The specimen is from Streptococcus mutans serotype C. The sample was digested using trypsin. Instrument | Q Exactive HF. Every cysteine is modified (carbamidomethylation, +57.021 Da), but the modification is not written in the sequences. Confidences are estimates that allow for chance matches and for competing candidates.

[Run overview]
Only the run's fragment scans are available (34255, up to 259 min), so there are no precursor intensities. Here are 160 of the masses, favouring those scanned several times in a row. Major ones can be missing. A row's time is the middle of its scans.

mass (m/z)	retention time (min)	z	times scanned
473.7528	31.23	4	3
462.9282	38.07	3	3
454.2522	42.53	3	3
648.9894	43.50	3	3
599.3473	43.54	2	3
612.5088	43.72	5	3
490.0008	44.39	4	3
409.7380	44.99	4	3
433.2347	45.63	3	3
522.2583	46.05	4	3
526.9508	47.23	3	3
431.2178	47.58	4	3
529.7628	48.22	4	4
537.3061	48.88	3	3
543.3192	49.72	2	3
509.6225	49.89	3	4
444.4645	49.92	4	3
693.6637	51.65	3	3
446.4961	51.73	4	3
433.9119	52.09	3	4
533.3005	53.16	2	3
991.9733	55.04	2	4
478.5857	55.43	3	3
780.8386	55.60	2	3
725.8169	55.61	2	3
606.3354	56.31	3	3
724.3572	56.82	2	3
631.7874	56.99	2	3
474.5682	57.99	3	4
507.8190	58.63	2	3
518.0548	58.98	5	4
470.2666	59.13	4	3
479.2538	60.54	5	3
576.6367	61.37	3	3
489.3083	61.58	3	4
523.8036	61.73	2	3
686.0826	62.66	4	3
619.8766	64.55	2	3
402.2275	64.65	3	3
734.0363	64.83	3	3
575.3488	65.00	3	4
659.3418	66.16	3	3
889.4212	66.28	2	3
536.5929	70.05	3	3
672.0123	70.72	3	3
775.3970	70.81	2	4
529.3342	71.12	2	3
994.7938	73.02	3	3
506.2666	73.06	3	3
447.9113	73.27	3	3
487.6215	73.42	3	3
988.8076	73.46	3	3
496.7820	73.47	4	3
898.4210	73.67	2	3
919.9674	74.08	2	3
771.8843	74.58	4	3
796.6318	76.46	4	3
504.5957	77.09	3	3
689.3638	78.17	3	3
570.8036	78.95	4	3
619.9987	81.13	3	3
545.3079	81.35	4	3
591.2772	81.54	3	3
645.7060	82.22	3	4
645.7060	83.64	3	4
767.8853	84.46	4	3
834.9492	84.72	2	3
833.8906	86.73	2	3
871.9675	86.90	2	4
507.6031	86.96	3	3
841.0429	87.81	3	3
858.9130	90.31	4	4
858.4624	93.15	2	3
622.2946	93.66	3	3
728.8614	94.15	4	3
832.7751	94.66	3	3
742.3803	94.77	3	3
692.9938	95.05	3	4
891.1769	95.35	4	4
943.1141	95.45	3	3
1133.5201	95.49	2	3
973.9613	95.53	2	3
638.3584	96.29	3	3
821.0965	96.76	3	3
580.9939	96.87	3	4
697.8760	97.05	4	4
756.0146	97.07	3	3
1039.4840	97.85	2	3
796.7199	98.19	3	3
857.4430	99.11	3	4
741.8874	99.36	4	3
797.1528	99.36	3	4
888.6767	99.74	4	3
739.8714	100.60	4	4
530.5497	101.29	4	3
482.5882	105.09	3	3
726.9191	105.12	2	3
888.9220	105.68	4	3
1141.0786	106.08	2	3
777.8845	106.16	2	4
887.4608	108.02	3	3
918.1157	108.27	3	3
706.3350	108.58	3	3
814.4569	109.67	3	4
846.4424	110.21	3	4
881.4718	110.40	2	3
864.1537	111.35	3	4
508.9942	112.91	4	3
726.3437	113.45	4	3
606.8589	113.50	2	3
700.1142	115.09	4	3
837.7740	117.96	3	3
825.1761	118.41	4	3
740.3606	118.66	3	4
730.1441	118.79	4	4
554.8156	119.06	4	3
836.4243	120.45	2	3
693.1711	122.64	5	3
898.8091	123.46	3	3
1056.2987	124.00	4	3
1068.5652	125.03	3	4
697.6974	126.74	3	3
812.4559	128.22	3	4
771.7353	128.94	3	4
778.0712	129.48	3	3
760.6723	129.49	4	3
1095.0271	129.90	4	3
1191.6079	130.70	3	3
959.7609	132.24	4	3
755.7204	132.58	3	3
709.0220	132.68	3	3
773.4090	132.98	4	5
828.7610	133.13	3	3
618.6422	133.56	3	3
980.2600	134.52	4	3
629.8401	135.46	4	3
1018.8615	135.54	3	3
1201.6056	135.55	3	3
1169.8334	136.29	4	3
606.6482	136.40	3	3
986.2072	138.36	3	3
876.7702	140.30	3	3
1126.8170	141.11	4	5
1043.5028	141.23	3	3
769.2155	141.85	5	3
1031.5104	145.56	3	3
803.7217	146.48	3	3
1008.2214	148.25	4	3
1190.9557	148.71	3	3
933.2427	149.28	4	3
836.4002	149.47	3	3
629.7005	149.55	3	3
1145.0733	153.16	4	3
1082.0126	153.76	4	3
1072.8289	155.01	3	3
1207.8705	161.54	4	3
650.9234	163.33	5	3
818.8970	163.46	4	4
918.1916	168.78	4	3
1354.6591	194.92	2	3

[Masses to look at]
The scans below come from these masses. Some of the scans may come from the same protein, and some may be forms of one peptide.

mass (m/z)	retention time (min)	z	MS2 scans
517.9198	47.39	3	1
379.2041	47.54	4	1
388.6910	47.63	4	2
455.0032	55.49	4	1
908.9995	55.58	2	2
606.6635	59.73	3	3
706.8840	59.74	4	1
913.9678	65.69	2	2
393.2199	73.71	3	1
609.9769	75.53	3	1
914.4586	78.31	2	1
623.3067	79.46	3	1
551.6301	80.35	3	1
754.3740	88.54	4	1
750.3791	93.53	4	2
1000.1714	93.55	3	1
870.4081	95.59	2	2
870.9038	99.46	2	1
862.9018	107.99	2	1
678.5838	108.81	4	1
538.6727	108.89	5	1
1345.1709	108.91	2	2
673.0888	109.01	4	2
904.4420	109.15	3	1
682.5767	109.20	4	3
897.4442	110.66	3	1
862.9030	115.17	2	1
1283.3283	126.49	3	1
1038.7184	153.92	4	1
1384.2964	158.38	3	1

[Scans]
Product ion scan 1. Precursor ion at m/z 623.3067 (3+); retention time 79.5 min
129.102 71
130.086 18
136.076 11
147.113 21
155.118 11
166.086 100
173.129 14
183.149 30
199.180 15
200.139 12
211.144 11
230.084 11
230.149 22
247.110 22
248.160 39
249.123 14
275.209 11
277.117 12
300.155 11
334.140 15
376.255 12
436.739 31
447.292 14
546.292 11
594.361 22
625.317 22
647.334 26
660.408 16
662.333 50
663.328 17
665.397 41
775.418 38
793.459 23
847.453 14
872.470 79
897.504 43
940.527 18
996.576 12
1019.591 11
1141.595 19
Peptide matches:
1. VM[Oxidation]FEGFSNFQAFATKK (confident)
From: Glucosyltransferase-I (gtfB, P08987) (or a close relative)
Explained peaks: [(129.102, "y1-H2O"), (130.086, "y1-NH3"), (147.113, "y1"), (247.110, "b2"), (275.209, "y2"), (334.140, "internal FEG"), (376.255, "y3"), (447.292, "y4"), (594.361, "y5"), (665.397, "y6"), (793.459, "y7"), (940.527, "y8"), (1141.595, "y10")]
Likely interfering peptide: LKQIEGLDVPLGELDTK, 3+, precursor 623.35. Ions: y2 248.160, y6 662.333, y7 775.418, y8 872.470, b8 897.504, b9 996.576

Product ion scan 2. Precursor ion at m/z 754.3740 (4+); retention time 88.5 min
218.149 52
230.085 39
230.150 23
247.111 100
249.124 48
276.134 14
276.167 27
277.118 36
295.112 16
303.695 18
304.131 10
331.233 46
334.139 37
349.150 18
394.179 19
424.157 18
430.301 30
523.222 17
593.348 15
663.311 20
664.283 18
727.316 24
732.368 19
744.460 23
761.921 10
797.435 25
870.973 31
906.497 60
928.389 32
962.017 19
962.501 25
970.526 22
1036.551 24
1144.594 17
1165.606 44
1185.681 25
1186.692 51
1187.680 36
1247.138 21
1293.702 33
Peptide matches:
1. VM[Oxidation]FEGFSNFQAFATKKEEYTNVVIAK (fairly confident)
From: Glucosyltransferase-I (gtfB, P08987) (or a close relative)
Explained peaks: [(218.149, "y2"), (230.150, "internal TK"), (247.111, "b2"), (249.124, "internal FE-CO"), (276.134, "internal FQ"), (277.118, "internal FE"), (295.112, "internal M[Oxidation]F"), (331.233, "y3"), (334.139, "internal FEG"), (349.150, "internal FSN"), (394.179, "b3"), (430.301, "y4"), (523.222, "b4"), (663.311, "b6-CH4SO"), (727.316, "b6"), (744.460, "y7"), (761.921, "y13++"), (797.435, "y14++"), (870.973, "y15++"), (906.497, "y16++"), (928.389, "b8"), (962.017, "y17-NH3++"), (970.526, "y17++"), (1144.594, "y20++"), (1165.606, "y10"), (1293.702, "y11")]

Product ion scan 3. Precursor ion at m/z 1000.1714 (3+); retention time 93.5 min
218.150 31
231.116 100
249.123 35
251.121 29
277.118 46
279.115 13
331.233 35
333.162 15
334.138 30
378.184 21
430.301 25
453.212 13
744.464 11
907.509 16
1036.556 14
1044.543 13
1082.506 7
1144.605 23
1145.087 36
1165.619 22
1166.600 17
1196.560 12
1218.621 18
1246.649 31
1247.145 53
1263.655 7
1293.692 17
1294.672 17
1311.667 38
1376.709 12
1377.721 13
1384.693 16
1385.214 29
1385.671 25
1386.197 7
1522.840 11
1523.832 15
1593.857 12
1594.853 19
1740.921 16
Compared with scan 2, this peptide measures about 15.97 Da lighter. Shared peaks include scan 2's y2, y3, y4, y7, y10, y11 and y20++.
Peptide matches:
1. VMFEGFSNFQAFATKKEEYTNVVIAK (confident)
From: Glucosyltransferase-I (gtfB, P08987) (or a close relative)
Explained peaks: [(218.150, "y2"), (231.116, "b2"), (249.123, "internal FE-CO"), (251.121, "internal MF-CO"), (277.118, "internal FE"), (279.115, "internal MF"), (331.233, "y3"), (334.138, "internal FEG"), (378.184, "b3"), (430.301, "y4"), (744.464, "y7"), (907.509, "y8"), (1036.556, "y9"), (1144.605, "y20++"), (1165.619, "y10"), (1246.649, "y22++"), (1247.145, "y22++ isotope"), (1293.692, "y11"), (1384.693, "y24++"), (1522.840, "y13"), (1523.832, "y13 isotope"), (1593.857, "y14"), (1594.853, "y14 isotope"), (1740.921, "y15")]

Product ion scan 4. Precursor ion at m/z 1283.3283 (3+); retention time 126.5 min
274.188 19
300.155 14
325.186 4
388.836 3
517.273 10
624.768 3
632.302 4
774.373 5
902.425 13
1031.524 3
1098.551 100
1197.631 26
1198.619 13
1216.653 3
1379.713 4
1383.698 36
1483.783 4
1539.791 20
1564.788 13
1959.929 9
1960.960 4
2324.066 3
Peptide matches:
1. GELIFTAADIKGYANPQVSGYLGVWVPVGAAADQDVR (fairly confident)
From: Glucosyltransferase-I (gtfB, P08987) (or a close relative)
Explained peaks: [(274.188, "y2"), (300.155, "b3"), (325.186, "internal PQV"), (517.273, "y4"), (632.302, "y5"), (774.373, "y7"), (902.425, "y9"), (1031.524, "b10"), (1098.551, "y11"), (1197.631, "y12"), (1216.653, "b12"), (1379.713, "b13"), (1383.698, "y13"), (1539.791, "y15"), (1564.788, "b15")]

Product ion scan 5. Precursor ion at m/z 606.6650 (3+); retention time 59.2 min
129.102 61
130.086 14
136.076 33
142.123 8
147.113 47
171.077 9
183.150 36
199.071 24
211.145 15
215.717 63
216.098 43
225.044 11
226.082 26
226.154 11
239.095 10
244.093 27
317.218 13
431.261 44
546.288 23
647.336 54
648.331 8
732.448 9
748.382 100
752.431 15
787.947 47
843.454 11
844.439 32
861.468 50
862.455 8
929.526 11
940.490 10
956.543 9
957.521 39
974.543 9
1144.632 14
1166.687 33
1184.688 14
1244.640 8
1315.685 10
Peptide matches:
1. N[Deamidated]QAYRPLLLTTDNGIK (tentative)
2. NQ[Deamidated]AYRPLLLTTDNGIK (tentative)
The fragments leave the site open.
From: Glucosyltransferase-I (gtfB, P08987) (or a close relative)
Explained peaks under the best match: [(129.102, "y1-H2O"), (130.086, "y1-NH3"), (136.076, "immonium Y"), (147.113, "y1"), (183.150, "internal PL-CO"), (211.145, "internal PL"), (216.098, "a2"), (226.082, "b2-H2O"), (244.093, "b2"), (317.218, "y3"), (431.261, "y4"), (546.288, "y5"), (647.336, "y6"), (748.382, "y7"), (752.431, "y13++"), (787.947, "y14++"), (843.454, "y8-H2O"), (844.439, "b7"), (861.468, "y8"), (929.526, "a8"), (940.490, "b8-NH3"), (956.543, "y9-H2O"), (957.521, "b8"), (974.543, "y9"), (1166.687, "y11-H2O"), (1184.688, "y11")]

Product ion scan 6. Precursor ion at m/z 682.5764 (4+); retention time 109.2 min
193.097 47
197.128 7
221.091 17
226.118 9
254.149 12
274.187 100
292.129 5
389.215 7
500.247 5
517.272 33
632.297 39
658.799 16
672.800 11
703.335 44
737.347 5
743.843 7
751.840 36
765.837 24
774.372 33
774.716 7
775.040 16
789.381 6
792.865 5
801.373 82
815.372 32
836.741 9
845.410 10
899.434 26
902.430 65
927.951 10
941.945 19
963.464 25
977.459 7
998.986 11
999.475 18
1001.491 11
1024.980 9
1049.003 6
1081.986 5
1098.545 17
Peptide matches: unidentified

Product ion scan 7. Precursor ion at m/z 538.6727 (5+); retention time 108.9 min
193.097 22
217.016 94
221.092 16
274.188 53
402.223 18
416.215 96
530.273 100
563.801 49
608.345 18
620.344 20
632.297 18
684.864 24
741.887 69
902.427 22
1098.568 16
Compared with scan 4, this peptide measures about 1158.64 Da lighter. Shared peaks include scan 4's y2, y5, y9 and y11.
Peptide matches:
1. GYANPQVSGYLGVWVPVGAAADQDVR (tentative)
From: Glucosyltransferase-I (gtfB, P08987) (or a close relative), if the peptide is right
Explained peaks: [(193.097, "a2"), (221.092, "b2"), (274.188, "y2"), (632.297, "y5"), (741.887, "y14++"), (902.427, "y9"), (1098.568, "y11")]

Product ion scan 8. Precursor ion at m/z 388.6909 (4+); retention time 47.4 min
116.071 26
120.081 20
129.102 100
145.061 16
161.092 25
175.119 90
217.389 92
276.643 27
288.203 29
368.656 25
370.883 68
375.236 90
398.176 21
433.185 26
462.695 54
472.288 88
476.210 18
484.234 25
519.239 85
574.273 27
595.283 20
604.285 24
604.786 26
Peptide matches:
1. TSGVAVIEGNNPSLR, carrying a calcium ion in place of two protons (+37.947 Da) at an undetermined site (fairly confident)
From: Glucosyltransferase-I (gtfB, P08987) (or a close relative)
Explained peaks: [(145.061, "internal SG"), (161.092, "a2"), (175.119, "y1"), (288.203, "y2"), (375.236, "y3"), (462.695, "y8++"), (472.288, "y4"), (519.239, "y9++"), (595.283, "y11-H2O++"), (604.285, "y11++"), (604.786, "y11++ isotope")]

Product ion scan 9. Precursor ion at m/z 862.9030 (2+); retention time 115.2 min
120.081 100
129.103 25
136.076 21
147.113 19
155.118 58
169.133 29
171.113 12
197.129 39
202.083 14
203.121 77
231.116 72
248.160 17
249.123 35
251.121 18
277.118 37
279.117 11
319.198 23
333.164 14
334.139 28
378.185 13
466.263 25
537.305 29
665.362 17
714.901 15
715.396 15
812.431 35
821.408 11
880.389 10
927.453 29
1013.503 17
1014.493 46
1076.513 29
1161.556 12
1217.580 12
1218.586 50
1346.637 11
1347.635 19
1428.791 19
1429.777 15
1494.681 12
Peptide matches:
1. VMFEGFSN[Deamidated]FQAFATK (confident)
From: Glucosyltransferase-I (gtfB, P08987) (or a close relative)
Explained peaks: [(120.081, "immonium F"), (129.103, "y1-H2O"), (147.113, "y1"), (203.121, "a2"), (231.116, "b2"), (248.160, "y2"), (249.123, "internal FE-CO"), (251.121, "internal MF-CO"), (277.118, "internal FE"), (279.117, "internal MF"), (319.198, "y3"), (334.139, "internal FEG"), (378.185, "b3"), (466.263, "y4"), (537.305, "y5"), (665.362, "y6"), (812.431, "y7"), (927.453, "y8"), (1014.493, "y9"), (1161.556, "y10"), (1218.586, "y11"), (1347.635, "y12"), (1494.681, "y13")]

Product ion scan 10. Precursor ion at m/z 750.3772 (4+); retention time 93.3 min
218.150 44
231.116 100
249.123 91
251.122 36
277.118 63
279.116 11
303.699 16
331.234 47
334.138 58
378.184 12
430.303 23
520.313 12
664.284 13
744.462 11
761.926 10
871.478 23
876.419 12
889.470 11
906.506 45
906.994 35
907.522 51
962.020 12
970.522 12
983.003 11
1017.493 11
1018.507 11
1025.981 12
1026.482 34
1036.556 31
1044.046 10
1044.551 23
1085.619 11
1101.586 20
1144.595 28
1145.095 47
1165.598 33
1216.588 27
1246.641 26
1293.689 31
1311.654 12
The same neutral mass as scan 3, in a different charge state and at about the same time. Shared peaks include scan 3's y4, y7, y8, y9, y10, y11, y20++ and y22++.
Peptide matches:
1. VMFEGFSNFQAFATKKEEYTNVVIAK (confident)
From: Glucosyltransferase-I (gtfB, P08987) (or a close relative)
Explained peaks: [(218.150, "y2"), (231.116, "b2"), (249.123, "internal FE-CO"), (251.122, "internal MF-CO"), (277.118, "internal FE"), (279.116, "internal MF"), (331.234, "y3"), (334.138, "internal FEG"), (378.184, "b3"), (430.303, "y4"), (744.462, "y7"), (761.926, "y13++"), (906.506, "y16++"), (907.522, "y8"), (962.020, "y17-NH3++"), (970.522, "y17++"), (1036.556, "y9"), (1044.046, "y18++"), (1044.551, "y18++ isotope"), (1144.595, "y20++"), (1145.095, "y20++ isotope"), (1165.598, "y10"), (1246.641, "y22++"), (1293.689, "y11")]

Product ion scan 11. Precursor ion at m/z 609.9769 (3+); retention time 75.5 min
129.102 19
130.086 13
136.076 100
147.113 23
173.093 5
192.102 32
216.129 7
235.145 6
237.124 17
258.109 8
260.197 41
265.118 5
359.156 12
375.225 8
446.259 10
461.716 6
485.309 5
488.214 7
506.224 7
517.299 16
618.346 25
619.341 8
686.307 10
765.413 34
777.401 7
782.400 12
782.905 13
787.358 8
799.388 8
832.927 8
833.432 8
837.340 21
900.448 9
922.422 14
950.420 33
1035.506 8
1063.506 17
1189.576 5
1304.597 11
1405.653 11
Peptide matches:
1. YTN[Deamidated]DRGELIFTAADIK (fairly confident)
From: Glucosyltransferase-I (gtfB, P08987) (or a close relative)
Explained peaks: [(129.102, "y1-H2O"), (130.086, "y1-NH3"), (136.076, "immonium Y"), (147.113, "y1"), (173.093, "internal TA"), (237.124, "a2"), (258.109, "internal AAD"), (260.197, "y2"), (265.118, "b2"), (359.156, "internal TAAD"), (375.225, "y3"), (446.259, "y4"), (488.214, "internal TN[Deamidated]DR"), (517.299, "y5"), (618.346, "y6"), (765.413, "y7"), (782.400, "y14++"), (782.905, "y14++ isotope"), (832.927, "y15++"), (833.432, "y15++ isotope"), (837.340, "b7"), (922.422, "a8"), (950.420, "b8"), (1035.506, "a9"), (1063.506, "b9")]

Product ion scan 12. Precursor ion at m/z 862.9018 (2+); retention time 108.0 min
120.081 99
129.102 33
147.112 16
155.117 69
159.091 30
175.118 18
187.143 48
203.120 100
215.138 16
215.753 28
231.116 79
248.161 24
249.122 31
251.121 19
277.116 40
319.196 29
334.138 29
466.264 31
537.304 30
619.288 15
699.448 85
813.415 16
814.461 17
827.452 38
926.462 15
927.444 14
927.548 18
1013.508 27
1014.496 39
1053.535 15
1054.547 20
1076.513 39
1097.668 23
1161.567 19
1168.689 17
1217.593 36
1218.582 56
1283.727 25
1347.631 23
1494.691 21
The same precursor as scan 9, but 7 min earlier. A modification may sit on another residue here, which would move the fragments between the two sites. Shared peaks include scan 9's y4, y5, y8, y9, y10, y11, y12 and y13.
Peptide matches:
1. VMFEGFSNFQ[Deamidated]AFATK (fairly confident)
From: Glucosyltransferase-I (gtfB, P08987) (or a close relative)
Explained peaks: [(120.081, "immonium F"), (129.102, "y1-H2O"), (147.112, "y1"), (203.120, "a2"), (231.116, "b2"), (248.161, "y2"), (249.122, "internal FE-CO"), (277.116, "internal FE"), (319.196, "y3"), (334.138, "internal FEG"), (466.264, "y4"), (537.304, "y5"), (813.415, "y7"), (927.444, "y8"), (1014.496, "y9"), (1161.567, "y10"), (1218.582, "y11"), (1347.631, "y12"), (1494.691, "y13")]

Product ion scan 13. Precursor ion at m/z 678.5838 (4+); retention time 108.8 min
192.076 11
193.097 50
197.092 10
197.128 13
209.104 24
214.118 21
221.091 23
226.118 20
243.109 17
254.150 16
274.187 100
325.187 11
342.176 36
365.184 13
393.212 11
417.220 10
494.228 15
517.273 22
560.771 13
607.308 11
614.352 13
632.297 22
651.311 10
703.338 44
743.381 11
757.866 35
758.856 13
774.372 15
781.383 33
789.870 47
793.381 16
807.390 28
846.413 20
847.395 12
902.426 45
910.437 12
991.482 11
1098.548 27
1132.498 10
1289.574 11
Peptide matches: unassigned

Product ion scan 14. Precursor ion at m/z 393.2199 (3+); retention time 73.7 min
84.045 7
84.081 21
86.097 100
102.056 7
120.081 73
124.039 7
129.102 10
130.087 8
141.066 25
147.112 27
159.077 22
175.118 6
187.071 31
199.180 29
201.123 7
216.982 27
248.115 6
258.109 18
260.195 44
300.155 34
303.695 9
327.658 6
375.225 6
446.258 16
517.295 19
Compared with scan 11, the neutral mass is about 650.27 Da lighter. Shared peaks include scan 11's y1, y2, y3, y4 and y5. Shifted by that mass: scan 11's b7 to 187.071 (b2 here), b8 to 300.155 (b3 here).
Peptide matches:
1. GELIFTAADIK (confident)
From: Glucosyltransferase-I (gtfB, P08987) (or a close relative)
Explained peaks: [(84.045, "immonium E-H2O"), (84.081, "immonium K-NH3"), (86.097, "immonium L/I"), (102.056, "immonium E"), (120.081, "immonium F"), (129.102, "y1-H2O"), (130.087, "y1-NH3"), (147.112, "y1"), (159.077, "a2"), (187.071, "b2"), (258.109, "internal AAD"), (260.195, "y2"), (300.155, "b3"), (375.225, "y3"), (446.258, "y4"), (517.295, "y5")]

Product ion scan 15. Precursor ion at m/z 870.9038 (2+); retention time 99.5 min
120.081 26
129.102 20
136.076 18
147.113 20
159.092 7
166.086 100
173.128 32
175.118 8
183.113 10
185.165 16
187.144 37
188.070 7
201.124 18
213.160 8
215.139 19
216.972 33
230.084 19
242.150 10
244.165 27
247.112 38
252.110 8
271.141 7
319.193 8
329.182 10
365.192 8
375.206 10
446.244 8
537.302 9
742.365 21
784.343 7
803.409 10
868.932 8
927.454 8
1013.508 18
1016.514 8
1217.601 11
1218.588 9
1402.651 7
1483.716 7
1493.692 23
Peptide matches:
1. VM[Oxidation]FEGFSNFQAFATK isolated at M+1 (leaning)
From: Glucosyltransferase-I (gtfB, P08987) (or a close relative), if the peptide is right
Explained peaks: [(120.081, "immonium F"), (129.102, "y1-H2O"), (147.113, "y1"), (183.113, "b2-CH4SO"), (247.112, "b2"), (319.193, "y3"), (537.302, "y5"), (1013.508, "y9"), (1217.601, "y11"), (1493.692, "y13")]

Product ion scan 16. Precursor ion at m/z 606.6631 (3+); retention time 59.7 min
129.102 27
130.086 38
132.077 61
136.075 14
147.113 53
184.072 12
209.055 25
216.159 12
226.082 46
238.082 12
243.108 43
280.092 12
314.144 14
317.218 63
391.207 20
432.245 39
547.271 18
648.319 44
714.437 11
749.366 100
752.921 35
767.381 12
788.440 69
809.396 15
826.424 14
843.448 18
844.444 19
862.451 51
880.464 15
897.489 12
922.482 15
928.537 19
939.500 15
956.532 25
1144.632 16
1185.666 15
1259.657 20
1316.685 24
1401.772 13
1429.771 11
Peptide matches:
1. NQAYRPLLLTTDN[Deamidated]GIK (confident)
From: Glucosyltransferase-I (gtfB, P08987) (or a close relative)
Explained peaks: [(129.102, "y1-H2O"), (130.086, "y1-NH3"), (136.075, "immonium Y"), (147.113, "y1"), (226.082, "b2-NH3"), (243.108, "b2"), (314.144, "b3"), (317.218, "y3"), (391.207, "internal AYR"), (432.245, "y4"), (547.271, "y5"), (648.319, "y6"), (749.366, "y7"), (752.921, "y13++"), (788.440, "y14++"), (826.424, "b7-NH3"), (843.448, "b7"), (844.444, "y8-H2O"), (862.451, "y8"), (928.537, "a8"), (939.500, "b8-NH3"), (956.532, "b8"), (1185.666, "y11")]

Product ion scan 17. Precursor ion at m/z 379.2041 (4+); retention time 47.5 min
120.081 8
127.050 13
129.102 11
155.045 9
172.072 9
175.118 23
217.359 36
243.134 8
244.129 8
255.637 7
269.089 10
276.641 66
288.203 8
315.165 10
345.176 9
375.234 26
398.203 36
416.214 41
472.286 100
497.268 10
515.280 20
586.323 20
Against scan 8, the neutral mass is about 37.95 Da lighter. Shared peaks include scan 8's y1, y2, y3 and y4.
Peptide matches:
1. TSGVAVIEGNNPSLR (confident)
From: Glucosyltransferase-I (gtfB, P08987) (or a close relative)
Explained peaks: [(172.072, "internal GN"), (175.118, "y1"), (243.134, "internal IE"), (244.129, "internal SGV"), (288.203, "y2"), (315.165, "internal SGVA"), (345.176, "b4"), (375.234, "y3"), (398.203, "b5-H2O"), (416.214, "b5"), (472.286, "y4"), (497.268, "b6-H2O"), (515.280, "b6"), (586.323, "y5")]

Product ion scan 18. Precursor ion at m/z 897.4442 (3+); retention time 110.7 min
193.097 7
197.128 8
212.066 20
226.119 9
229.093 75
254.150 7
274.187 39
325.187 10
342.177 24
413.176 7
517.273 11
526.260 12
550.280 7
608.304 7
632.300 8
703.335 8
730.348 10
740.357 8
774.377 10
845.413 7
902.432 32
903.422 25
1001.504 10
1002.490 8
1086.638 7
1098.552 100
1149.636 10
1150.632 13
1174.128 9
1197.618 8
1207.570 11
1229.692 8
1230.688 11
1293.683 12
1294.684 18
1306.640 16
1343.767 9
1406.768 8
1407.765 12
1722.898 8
Peptide matches:
1. GYANPQVSGYLGVWVPVGAAADQDVR isolated at M+1 (fairly confident)
From: Glucosyltransferase-I (gtfB, P08987) (or a close relative)
Explained peaks: [(193.097, "a2"), (197.128, "internal VP"), (226.119, "internal PQ"), (254.150, "internal PVG"), (274.187, "y2"), (325.187, "internal PQV"), (517.273, "y4"), (632.300, "y5"), (703.335, "y6"), (730.348, "b7"), (774.377, "y7"), (845.413, "y8"), (902.432, "y9"), (1001.504, "y10"), (1098.552, "y11"), (1197.618, "y12"), (1207.570, "b12"), (1306.640, "b13")]

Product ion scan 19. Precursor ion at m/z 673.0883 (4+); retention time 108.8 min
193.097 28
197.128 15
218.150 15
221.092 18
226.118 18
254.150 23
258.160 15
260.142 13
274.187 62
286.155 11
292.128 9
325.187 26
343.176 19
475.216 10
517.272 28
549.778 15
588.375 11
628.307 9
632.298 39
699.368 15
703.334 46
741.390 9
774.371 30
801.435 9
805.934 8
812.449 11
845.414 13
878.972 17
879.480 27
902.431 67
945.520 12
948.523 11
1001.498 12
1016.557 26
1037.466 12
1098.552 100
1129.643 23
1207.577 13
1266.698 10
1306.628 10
Compared with scan 4, this peptide measures about 1158.64 Da lighter. Recurring here: that scan's y2, y4, y5, y7, y9 and y11.
Peptide matches:
1. GYANPQVSGYLGVWVPVGAAADQDVR (confident)
From: Glucosyltransferase-I (gtfB, P08987) (or a close relative)
Explained peaks: [(193.097, "a2"), (197.128, "internal VP"), (221.092, "b2"), (226.118, "internal PQ"), (254.150, "internal PVG"), (258.160, "internal VW-CO"), (274.187, "y2"), (286.155, "internal VW"), (292.128, "b3"), (325.187, "internal PQV"), (343.176, "internal GVW"), (517.272, "y4"), (549.778, "y11++"), (632.298, "y5"), (703.334, "y6"), (774.371, "y7"), (845.414, "y8"), (902.431, "y9"), (1001.498, "y10"), (1037.466, "b10"), (1098.552, "y11"), (1207.577, "b12"), (1306.628, "b13")]
Likely interfering peptide: MKFTELHLAEDILSAVAK, 3+, precursor 672.70. Ions: y2 218.150, b2 260.142, y9 945.520, y10 1016.557, y11 1129.643, y12 1266.698

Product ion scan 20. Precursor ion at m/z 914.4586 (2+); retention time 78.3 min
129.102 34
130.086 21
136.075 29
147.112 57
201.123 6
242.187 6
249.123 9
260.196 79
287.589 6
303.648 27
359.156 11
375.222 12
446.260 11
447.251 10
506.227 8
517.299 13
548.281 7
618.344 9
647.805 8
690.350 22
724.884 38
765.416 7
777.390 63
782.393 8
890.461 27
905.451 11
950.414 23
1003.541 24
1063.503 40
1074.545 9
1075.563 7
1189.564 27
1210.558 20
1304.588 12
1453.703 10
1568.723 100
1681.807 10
The same neutral mass as scan 11, at another charge, but 3 min later. The peaks in common include that scan's y1, y2, y3, y4, y5, y6, y7 and y14++.
Peptide matches:
1. YTN[Deamidated]DRGELIFTAADIK (confident)
From: Glucosyltransferase-I (gtfB, P08987) (or a close relative)
Explained peaks: [(129.102, "y1-H2O"), (130.086, "y1-NH3"), (136.075, "immonium Y"), (147.112, "y1"), (242.187, "y2-H2O"), (249.123, "internal FT"), (260.196, "y2"), (359.156, "internal TAAD"), (375.222, "y3"), (446.260, "y4"), (517.299, "y5"), (618.344, "y6"), (647.805, "b11-NH3++"), (724.884, "y13++"), (765.416, "y7"), (782.393, "y14++"), (905.451, "precursor-H2O++"), (950.414, "b8"), (1063.503, "b9"), (1210.558, "b10"), (1453.703, "b13"), (1568.723, "b14"), (1681.807, "b15")]

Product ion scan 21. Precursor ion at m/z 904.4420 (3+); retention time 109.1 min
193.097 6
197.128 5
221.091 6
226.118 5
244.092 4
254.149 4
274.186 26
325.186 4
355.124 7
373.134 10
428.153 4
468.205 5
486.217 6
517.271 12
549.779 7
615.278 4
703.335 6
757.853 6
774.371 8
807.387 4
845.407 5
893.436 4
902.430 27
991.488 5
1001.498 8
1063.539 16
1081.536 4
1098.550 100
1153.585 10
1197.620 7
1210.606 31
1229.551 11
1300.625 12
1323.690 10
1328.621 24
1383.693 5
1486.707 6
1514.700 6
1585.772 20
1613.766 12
Peptide matches: unknown

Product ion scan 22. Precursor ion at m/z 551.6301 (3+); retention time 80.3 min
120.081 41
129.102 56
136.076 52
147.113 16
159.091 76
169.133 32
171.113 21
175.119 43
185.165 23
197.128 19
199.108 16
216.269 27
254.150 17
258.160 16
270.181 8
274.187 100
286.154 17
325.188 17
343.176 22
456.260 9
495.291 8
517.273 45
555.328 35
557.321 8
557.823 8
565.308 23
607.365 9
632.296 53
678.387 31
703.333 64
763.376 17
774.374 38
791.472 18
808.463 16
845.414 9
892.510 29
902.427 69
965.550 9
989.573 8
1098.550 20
Relative to scan 19, this peptide measures about 1036.46 Da lighter. Recurring here: that scan's y2, y4, y5, y6, y7, y8, y9 and y11.
Peptide matches:
1. LGVWVPVGAAADQDVR (confident)
From: Glucosyltransferase-I (gtfB, P08987) (or a close relative)
Explained peaks: [(159.091, "immonium W"), (169.133, "internal VP-CO"), (171.113, "b2"), (175.119, "y1"), (197.128, "internal VP"), (254.150, "internal PVG"), (258.160, "internal VW-CO"), (270.181, "b3"), (274.187, "y2"), (286.154, "internal VW"), (325.188, "internal PVGA"), (343.176, "internal GVW"), (456.260, "b4"), (517.273, "y4"), (555.328, "b5"), (632.296, "y5"), (703.333, "y6"), (774.374, "y7"), (808.463, "b8"), (845.414, "y8"), (902.427, "y9"), (1098.550, "y11")]

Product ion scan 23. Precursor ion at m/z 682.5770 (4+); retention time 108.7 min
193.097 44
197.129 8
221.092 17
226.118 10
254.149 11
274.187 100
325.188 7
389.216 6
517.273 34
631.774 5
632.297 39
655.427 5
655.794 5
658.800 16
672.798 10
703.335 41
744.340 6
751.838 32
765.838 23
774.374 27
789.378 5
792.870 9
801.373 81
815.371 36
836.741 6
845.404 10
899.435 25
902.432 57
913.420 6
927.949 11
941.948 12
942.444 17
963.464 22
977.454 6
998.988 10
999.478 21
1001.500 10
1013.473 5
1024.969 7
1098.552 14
Peptide matches: none found

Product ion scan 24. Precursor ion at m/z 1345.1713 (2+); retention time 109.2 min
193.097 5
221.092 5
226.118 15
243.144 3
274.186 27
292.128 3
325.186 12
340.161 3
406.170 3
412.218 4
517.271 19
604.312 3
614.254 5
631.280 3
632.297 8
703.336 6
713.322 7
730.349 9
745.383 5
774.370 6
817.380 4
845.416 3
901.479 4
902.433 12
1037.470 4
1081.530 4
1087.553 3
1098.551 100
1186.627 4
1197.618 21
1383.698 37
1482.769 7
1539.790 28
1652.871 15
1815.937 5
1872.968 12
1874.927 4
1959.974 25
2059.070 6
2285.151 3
Same neutral mass as scan 19, in a different charge state and at about the same time. The peaks in common include that scan's y2, y4, y5, y6, y7, y8, y9 and y11.
Peptide matches:
1. GYANPQVSGYLGVWVPVGAAADQDVR (confident)
From: Glucosyltransferase-I (gtfB, P08987) (or a close relative)
Explained peaks: [(193.097, "a2"), (221.092, "b2"), (226.118, "internal PQ"), (274.186, "y2"), (292.128, "b3"), (325.186, "internal PQV"), (340.161, "internal NPQ"), (406.170, "b4"), (412.218, "internal PQVS"), (517.271, "y4"), (614.254, "b6-NH3"), (631.280, "b6"), (632.297, "y5"), (703.336, "y6"), (713.322, "b7-NH3"), (730.349, "b7"), (774.370, "y7"), (817.380, "b8"), (845.416, "y8"), (902.433, "y9"), (1037.470, "b10"), (1081.530, "y11-NH3"), (1098.551, "y11"), (1197.618, "y12"), (1383.698, "y13"), (1482.769, "y14"), (1539.790, "y15"), (1652.871, "y16"), (1815.937, "y17"), (1872.968, "y18"), (1959.974, "y19"), (2059.070, "y20")]

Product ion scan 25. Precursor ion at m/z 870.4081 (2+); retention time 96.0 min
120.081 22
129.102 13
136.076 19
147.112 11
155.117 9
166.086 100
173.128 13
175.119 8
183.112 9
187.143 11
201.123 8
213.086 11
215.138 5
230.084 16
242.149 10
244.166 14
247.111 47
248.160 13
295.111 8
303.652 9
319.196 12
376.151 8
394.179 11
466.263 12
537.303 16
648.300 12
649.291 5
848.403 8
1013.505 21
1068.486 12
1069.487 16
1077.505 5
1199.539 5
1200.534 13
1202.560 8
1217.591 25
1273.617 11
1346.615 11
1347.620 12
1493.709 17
Against scan 1, this peptide measures about 128.10 Da lighter. Recurring here: scan 1's b2 and y1. Moved by the same mass: scan 1's y3 to 248.160 (y2 here), y4 to 319.196 (y3 here), y5 to 466.263 (y4 here), y6 to 537.303 (y5 here), y10 to 1013.505 (y9 here).
Peptide matches:
1. VM[Oxidation]FEGFSNFQAFATK (confident)
From: Glucosyltransferase-I (gtfB, P08987) (or a close relative)
Explained peaks: [(120.081, "immonium F"), (129.102, "y1-H2O"), (147.112, "y1"), (183.112, "b2-CH4SO"), (247.111, "b2"), (248.160, "y2"), (319.196, "y3"), (394.179, "b3"), (466.263, "y4"), (537.303, "y5"), (1013.505, "y9"), (1217.591, "y11"), (1493.709, "y13")]

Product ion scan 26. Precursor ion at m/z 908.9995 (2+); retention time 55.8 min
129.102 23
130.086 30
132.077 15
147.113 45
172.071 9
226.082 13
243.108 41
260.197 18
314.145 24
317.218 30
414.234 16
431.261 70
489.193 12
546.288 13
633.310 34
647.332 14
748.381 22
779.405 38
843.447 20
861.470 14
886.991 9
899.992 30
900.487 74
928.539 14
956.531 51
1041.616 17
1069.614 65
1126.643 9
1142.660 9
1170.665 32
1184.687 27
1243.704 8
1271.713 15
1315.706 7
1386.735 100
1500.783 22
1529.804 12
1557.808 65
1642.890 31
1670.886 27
Against scan 16, this peptide measures about 0.98 Da lighter. Shared peaks include that scan's b2, b3, b7, b8, y1 and y3. Moved by the same mass: that scan's y4 to 431.261, y5 to 546.288, y6 to 647.332, y7 to 748.381, y8 to 861.470.
Peptide matches:
1. NQAYRPLLLTTDNGIK (confident)
From: Glucosyltransferase-I (gtfB, P08987) (or a close relative)
Explained peaks: [(129.102, "y1-H2O"), (130.086, "y1-NH3"), (147.113, "y1"), (172.071, "internal NG"), (226.082, "b2-NH3"), (243.108, "b2"), (260.197, "y2"), (314.145, "b3"), (317.218, "y3"), (414.234, "y4-NH3"), (431.261, "y4"), (546.288, "y5"), (633.310, "b5"), (647.332, "y6"), (748.381, "y7"), (779.405, "b14++"), (843.447, "b7"), (861.470, "y8"), (899.992, "precursor-H2O++"), (900.487, "precursor-NH3++"), (928.539, "a8"), (956.531, "b8"), (1041.616, "a9"), (1069.614, "b9"), (1142.660, "a10"), (1170.665, "b10"), (1184.687, "y11"), (1271.713, "b11"), (1386.735, "b12"), (1500.783, "b13"), (1529.804, "a14"), (1557.808, "b14"), (1642.890, "a15"), (1670.886, "b15")]

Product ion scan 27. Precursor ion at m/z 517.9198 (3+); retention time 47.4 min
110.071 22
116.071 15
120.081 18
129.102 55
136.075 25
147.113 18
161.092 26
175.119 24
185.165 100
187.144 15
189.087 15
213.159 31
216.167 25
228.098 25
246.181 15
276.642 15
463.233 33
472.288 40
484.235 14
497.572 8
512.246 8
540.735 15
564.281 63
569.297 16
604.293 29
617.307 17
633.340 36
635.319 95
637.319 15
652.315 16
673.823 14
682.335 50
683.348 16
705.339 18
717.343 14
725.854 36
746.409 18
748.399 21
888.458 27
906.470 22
Peptide matches:
1. TSGVAVIEGNNPSLR, carrying a calcium ion in place of two protons (+37.947 Da) at an undetermined site (tentative)
From: Glucosyltransferase-I (gtfB, P08987) (or a close relative), if the peptide is right
Explained peaks: [(161.092, "a2"), (175.119, "y1"), (189.087, "b2"), (228.098, "b3-H2O"), (472.288, "y4"), (484.235, "y14+++"), (512.246, "precursor-NH3+++"), (569.297, "y5-NH3"), (604.293, "y11++"), (673.823, "y13-NH3++"), (682.335, "y13++"), (683.348, "y6-NH3"), (717.343, "y14-NH3++"), (725.854, "y14++")]

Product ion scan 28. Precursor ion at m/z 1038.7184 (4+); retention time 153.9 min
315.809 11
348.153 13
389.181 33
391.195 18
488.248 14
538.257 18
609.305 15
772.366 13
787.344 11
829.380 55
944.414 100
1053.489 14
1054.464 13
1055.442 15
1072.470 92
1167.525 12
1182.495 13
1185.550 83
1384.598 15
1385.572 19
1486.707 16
Peptide matches:
1. FAEWGVTDFEMAPQYVSSTDGSFLDSVIQN[Deamidated]GYAFTDR (fairly confident)
From: Glucosyltransferase-I (gtfB, P08987) (or a close relative)
Explained peaks: [(348.153, "b3"), (389.181, "internal PQY"), (391.195, "y3"), (488.248, "internal PQYV"), (538.257, "y4"), (609.305, "y5"), (772.366, "y6"), (829.380, "y7"), (944.414, "y8"), (1054.464, "y9-H2O"), (1055.442, "y9-NH3"), (1072.470, "y9"), (1167.525, "y10-H2O"), (1182.495, "b10"), (1185.550, "y10"), (1384.598, "b12"), (1486.707, "y13")]

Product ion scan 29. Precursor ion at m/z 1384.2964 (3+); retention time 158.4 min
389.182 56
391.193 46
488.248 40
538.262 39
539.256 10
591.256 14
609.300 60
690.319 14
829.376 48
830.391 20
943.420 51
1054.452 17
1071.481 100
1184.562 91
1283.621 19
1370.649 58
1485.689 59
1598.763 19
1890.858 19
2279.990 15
Relative to scan 28, this peptide measures about 0.98 Da lighter. Shared peaks include that scan's y3, y4, y5 and y7. Shifted by that mass: that scan's y8 to 943.420, y9 to 1071.481, y10 to 1184.562.
Peptide matches:
1. FAEWGVTDFEMAPQYVSSTDGSFLDSVIQNGYAFTDR (fairly confident)
From: Glucosyltransferase-I (gtfB, P08987) (or a close relative)
Explained peaks: [(389.182, "internal PQY"), (391.193, "y3"), (488.248, "internal PQYV"), (538.262, "y4"), (591.256, "b5"), (609.300, "y5"), (690.319, "b6"), (829.376, "y7"), (943.420, "y8"), (1054.452, "y9-NH3"), (1071.481, "y9"), (1184.562, "y10"), (1283.621, "y11"), (1370.649, "y12"), (1485.689, "y13"), (1598.763, "y14"), (2279.990, "y21")]

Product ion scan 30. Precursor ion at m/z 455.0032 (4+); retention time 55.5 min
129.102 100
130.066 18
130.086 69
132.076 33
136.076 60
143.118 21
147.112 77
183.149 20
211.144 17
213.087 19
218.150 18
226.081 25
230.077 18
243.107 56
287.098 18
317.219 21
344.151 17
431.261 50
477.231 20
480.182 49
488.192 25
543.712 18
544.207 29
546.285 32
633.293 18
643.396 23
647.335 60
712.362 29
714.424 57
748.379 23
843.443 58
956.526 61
The same neutral mass as scan 26, in a different charge state and at about the same time. Shared peaks include scan 26's b7, b8, y1, y3, y4, y5, y6 and y7.
Peptide matches:
1. NQAYRPLLLTTDNGIK (confident)
From: Glucosyltransferase-I (gtfB, P08987) (or a close relative)
Explained peaks: [(129.102, "y1-H2O"), (130.086, "y1-NH3"), (136.076, "immonium Y"), (147.112, "y1"), (183.149, "internal PL-CO"), (211.144, "internal PL"), (226.081, "b2-NH3"), (230.077, "internal DN"), (243.107, "b2"), (287.098, "internal DNG"), (317.219, "y3"), (431.261, "y4"), (546.285, "y5"), (647.335, "y6"), (748.379, "y7"), (843.443, "b7"), (956.526, "b8")]

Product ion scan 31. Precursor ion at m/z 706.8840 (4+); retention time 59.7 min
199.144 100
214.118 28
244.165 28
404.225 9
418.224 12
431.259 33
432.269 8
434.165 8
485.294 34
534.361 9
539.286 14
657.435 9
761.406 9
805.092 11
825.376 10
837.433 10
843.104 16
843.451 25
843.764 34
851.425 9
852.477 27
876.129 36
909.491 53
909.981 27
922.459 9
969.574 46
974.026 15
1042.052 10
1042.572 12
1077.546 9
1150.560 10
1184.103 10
Peptide matches:
1. VVVNMGAAHKNQ[Deamidated]AYRPLLLTTDNGIK (tentative)
2. VVVNMGAAHKN[Deamidated]QAYRPLLLTTDNGIK (doubtful)
3. VVVNMGAAHKNQAYRPLLLTTDN[Deamidated]GIK (doubtful)
The fragments leave the site open.
From: Glucosyltransferase-I (gtfB, P08987) (or a close relative), if the peptide is right
Explained peaks under the best match: [(199.144, "b2"), (214.118, "internal VN"), (431.259, "y4"), (761.406, "y21+++"), (805.092, "y22+++"), (843.104, "y23+++"), (843.451, "y8-H2O"), (852.477, "y15++"), (876.129, "y24+++"), (909.491, "y16++"), (974.026, "b18-NH3++"), (1042.052, "y18++")]

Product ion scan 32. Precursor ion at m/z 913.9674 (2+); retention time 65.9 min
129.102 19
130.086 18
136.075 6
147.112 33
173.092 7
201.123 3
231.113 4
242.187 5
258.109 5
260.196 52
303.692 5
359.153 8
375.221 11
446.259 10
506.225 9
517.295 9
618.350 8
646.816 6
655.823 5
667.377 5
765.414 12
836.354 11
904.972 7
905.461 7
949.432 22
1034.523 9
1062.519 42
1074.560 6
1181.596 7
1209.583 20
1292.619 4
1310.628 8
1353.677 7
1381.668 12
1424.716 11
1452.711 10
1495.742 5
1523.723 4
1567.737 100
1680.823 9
Compared with scan 20, this peptide measures about 0.98 Da lighter. Shared peaks include scan 20's y1, y2, y3, y4, y5, y6 and y7. Shifted by that mass: that scan's b8 to 949.432, b9 to 1062.519, b10 to 1209.583, b13 to 1452.711, b14 to 1567.737.
Peptide matches:
1. YTNDRGELIFTAADIK (confident)
From: Glucosyltransferase-I (gtfB, P08987) (or a close relative)
Explained peaks: [(129.102, "y1-H2O"), (130.086, "y1-NH3"), (136.075, "immonium Y"), (147.112, "y1"), (173.092, "internal TA"), (242.187, "y2-H2O"), (258.109, "internal AAD"), (260.196, "y2"), (359.153, "internal TAAD"), (375.221, "y3"), (446.259, "y4"), (517.295, "y5"), (618.350, "y6"), (646.816, "b11-H2O++"), (655.823, "b11++"), (667.377, "y12++"), (765.414, "y7"), (836.354, "b7"), (904.972, "precursor-H2O++"), (905.461, "precursor-NH3++"), (949.432, "b8"), (1034.523, "a9"), (1062.519, "b9"), (1181.596, "a10"), (1209.583, "b10"), (1292.619, "b11-H2O"), (1310.628, "b11"), (1353.677, "a12"), (1381.668, "b12"), (1424.716, "a13"), (1452.711, "b13"), (1567.737, "b14"), (1680.823, "b15")]

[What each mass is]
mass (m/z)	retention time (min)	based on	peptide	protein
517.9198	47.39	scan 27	TSGVAVIEGNNPSLR with a calcium ion in place of two protons (+37.947 Da) (unlocalised) (only a guess)	gtfB (or a close relative), if the peptide is right
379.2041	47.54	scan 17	TSGVAVIEGNNPSLR	gtfB (or a close relative)
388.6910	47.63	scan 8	TSGVAVIEGNNPSLR with a calcium ion in place of two protons (+37.947 Da); the site is not settled	gtfB (or a close relative)
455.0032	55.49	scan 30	NQAYRPLLLTTDNGIK	gtfB (or a close relative)
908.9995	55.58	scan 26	NQAYRPLLLTTDNGIK	gtfB (or a close relative)
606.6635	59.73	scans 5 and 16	NQAYRPLLLTTDN[Deamidated]GIK	gtfB (or a close relative)
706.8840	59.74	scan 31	VVVNMGAAHKNQ[Deamidated]AYRPLLLTTDNGIK (only a guess)	gtfB (or a close relative), if the peptide is right
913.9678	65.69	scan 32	YTNDRGELIFTAADIK	gtfB (or a close relative)
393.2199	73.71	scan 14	GELIFTAADIK	gtfB (or a close relative)
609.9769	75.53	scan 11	YTN[Deamidated]DRGELIFTAADIK	gtfB (or a close relative)
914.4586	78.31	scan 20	YTN[Deamidated]DRGELIFTAADIK	gtfB (or a close relative)
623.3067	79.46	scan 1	VM[Oxidation]FEGFSNFQAFATKK	gtfB (or a close relative)
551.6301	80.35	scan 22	LGVWVPVGAAADQDVR	gtfB (or a close relative)
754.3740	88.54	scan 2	VM[Oxidation]FEGFSNFQAFATKKEEYTNVVIAK	gtfB (or a close relative)
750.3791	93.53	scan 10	VMFEGFSNFQAFATKKEEYTNVVIAK	gtfB (or a close relative)
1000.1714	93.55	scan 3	VMFEGFSNFQAFATKKEEYTNVVIAK	gtfB (or a close relative)
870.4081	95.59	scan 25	VM[Oxidation]FEGFSNFQAFATK	gtfB (or a close relative)
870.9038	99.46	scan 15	VM[Oxidation]FEGFSNFQAFATK isolated at M+1 (uncertain)	gtfB (or a close relative), if the peptide is right
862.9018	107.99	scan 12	VMFEGFSNFQ[Deamidated]AFATK	gtfB (or a close relative)
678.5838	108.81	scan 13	unknown	-
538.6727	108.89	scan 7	GYANPQVSGYLGVWVPVGAAADQDVR (uncertain)	gtfB (or a close relative), if the peptide is right
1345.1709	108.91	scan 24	GYANPQVSGYLGVWVPVGAAADQDVR	gtfB (or a close relative)
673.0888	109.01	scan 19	GYANPQVSGYLGVWVPVGAAADQDVR	gtfB (or a close relative)
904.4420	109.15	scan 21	unknown	-
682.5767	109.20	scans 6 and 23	unknown	-
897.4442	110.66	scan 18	GYANPQVSGYLGVWVPVGAAADQDVR isolated at M+1	gtfB (or a close relative)
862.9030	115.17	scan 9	VMFEGFSN[Deamidated]FQAFATK	gtfB (or a close relative)
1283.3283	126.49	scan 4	GELIFTAADIKGYANPQVSGYLGVWVPVGAAADQDVR	gtfB (or a close relative)
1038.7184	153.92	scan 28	FAEWGVTDFEMAPQYVSSTDGSFLDSVIQN[Deamidated]GYAFTDR	gtfB (or a close relative)
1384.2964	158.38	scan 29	FAEWGVTDFEMAPQYVSSTDGSFLDSVIQNGYAFTDR	gtfB (or a close relative)

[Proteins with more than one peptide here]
- Scans 1, 2, 3, 4, 5, 8, 9, 10, 11, 12, 14, 16, 17, 18, 19, 20, 22, 24, 25, 26, 28, 29, 30 and 32: 11 peptides of Glucosyltransferase-I (gtfB, P08987). These scans cover residues 704-718, 735-750, 764-805, 829-854 and 859-895 of its 1476 residues. Each could also come from a close relative. Scans 7, 15, 27 and 31 may belong here too.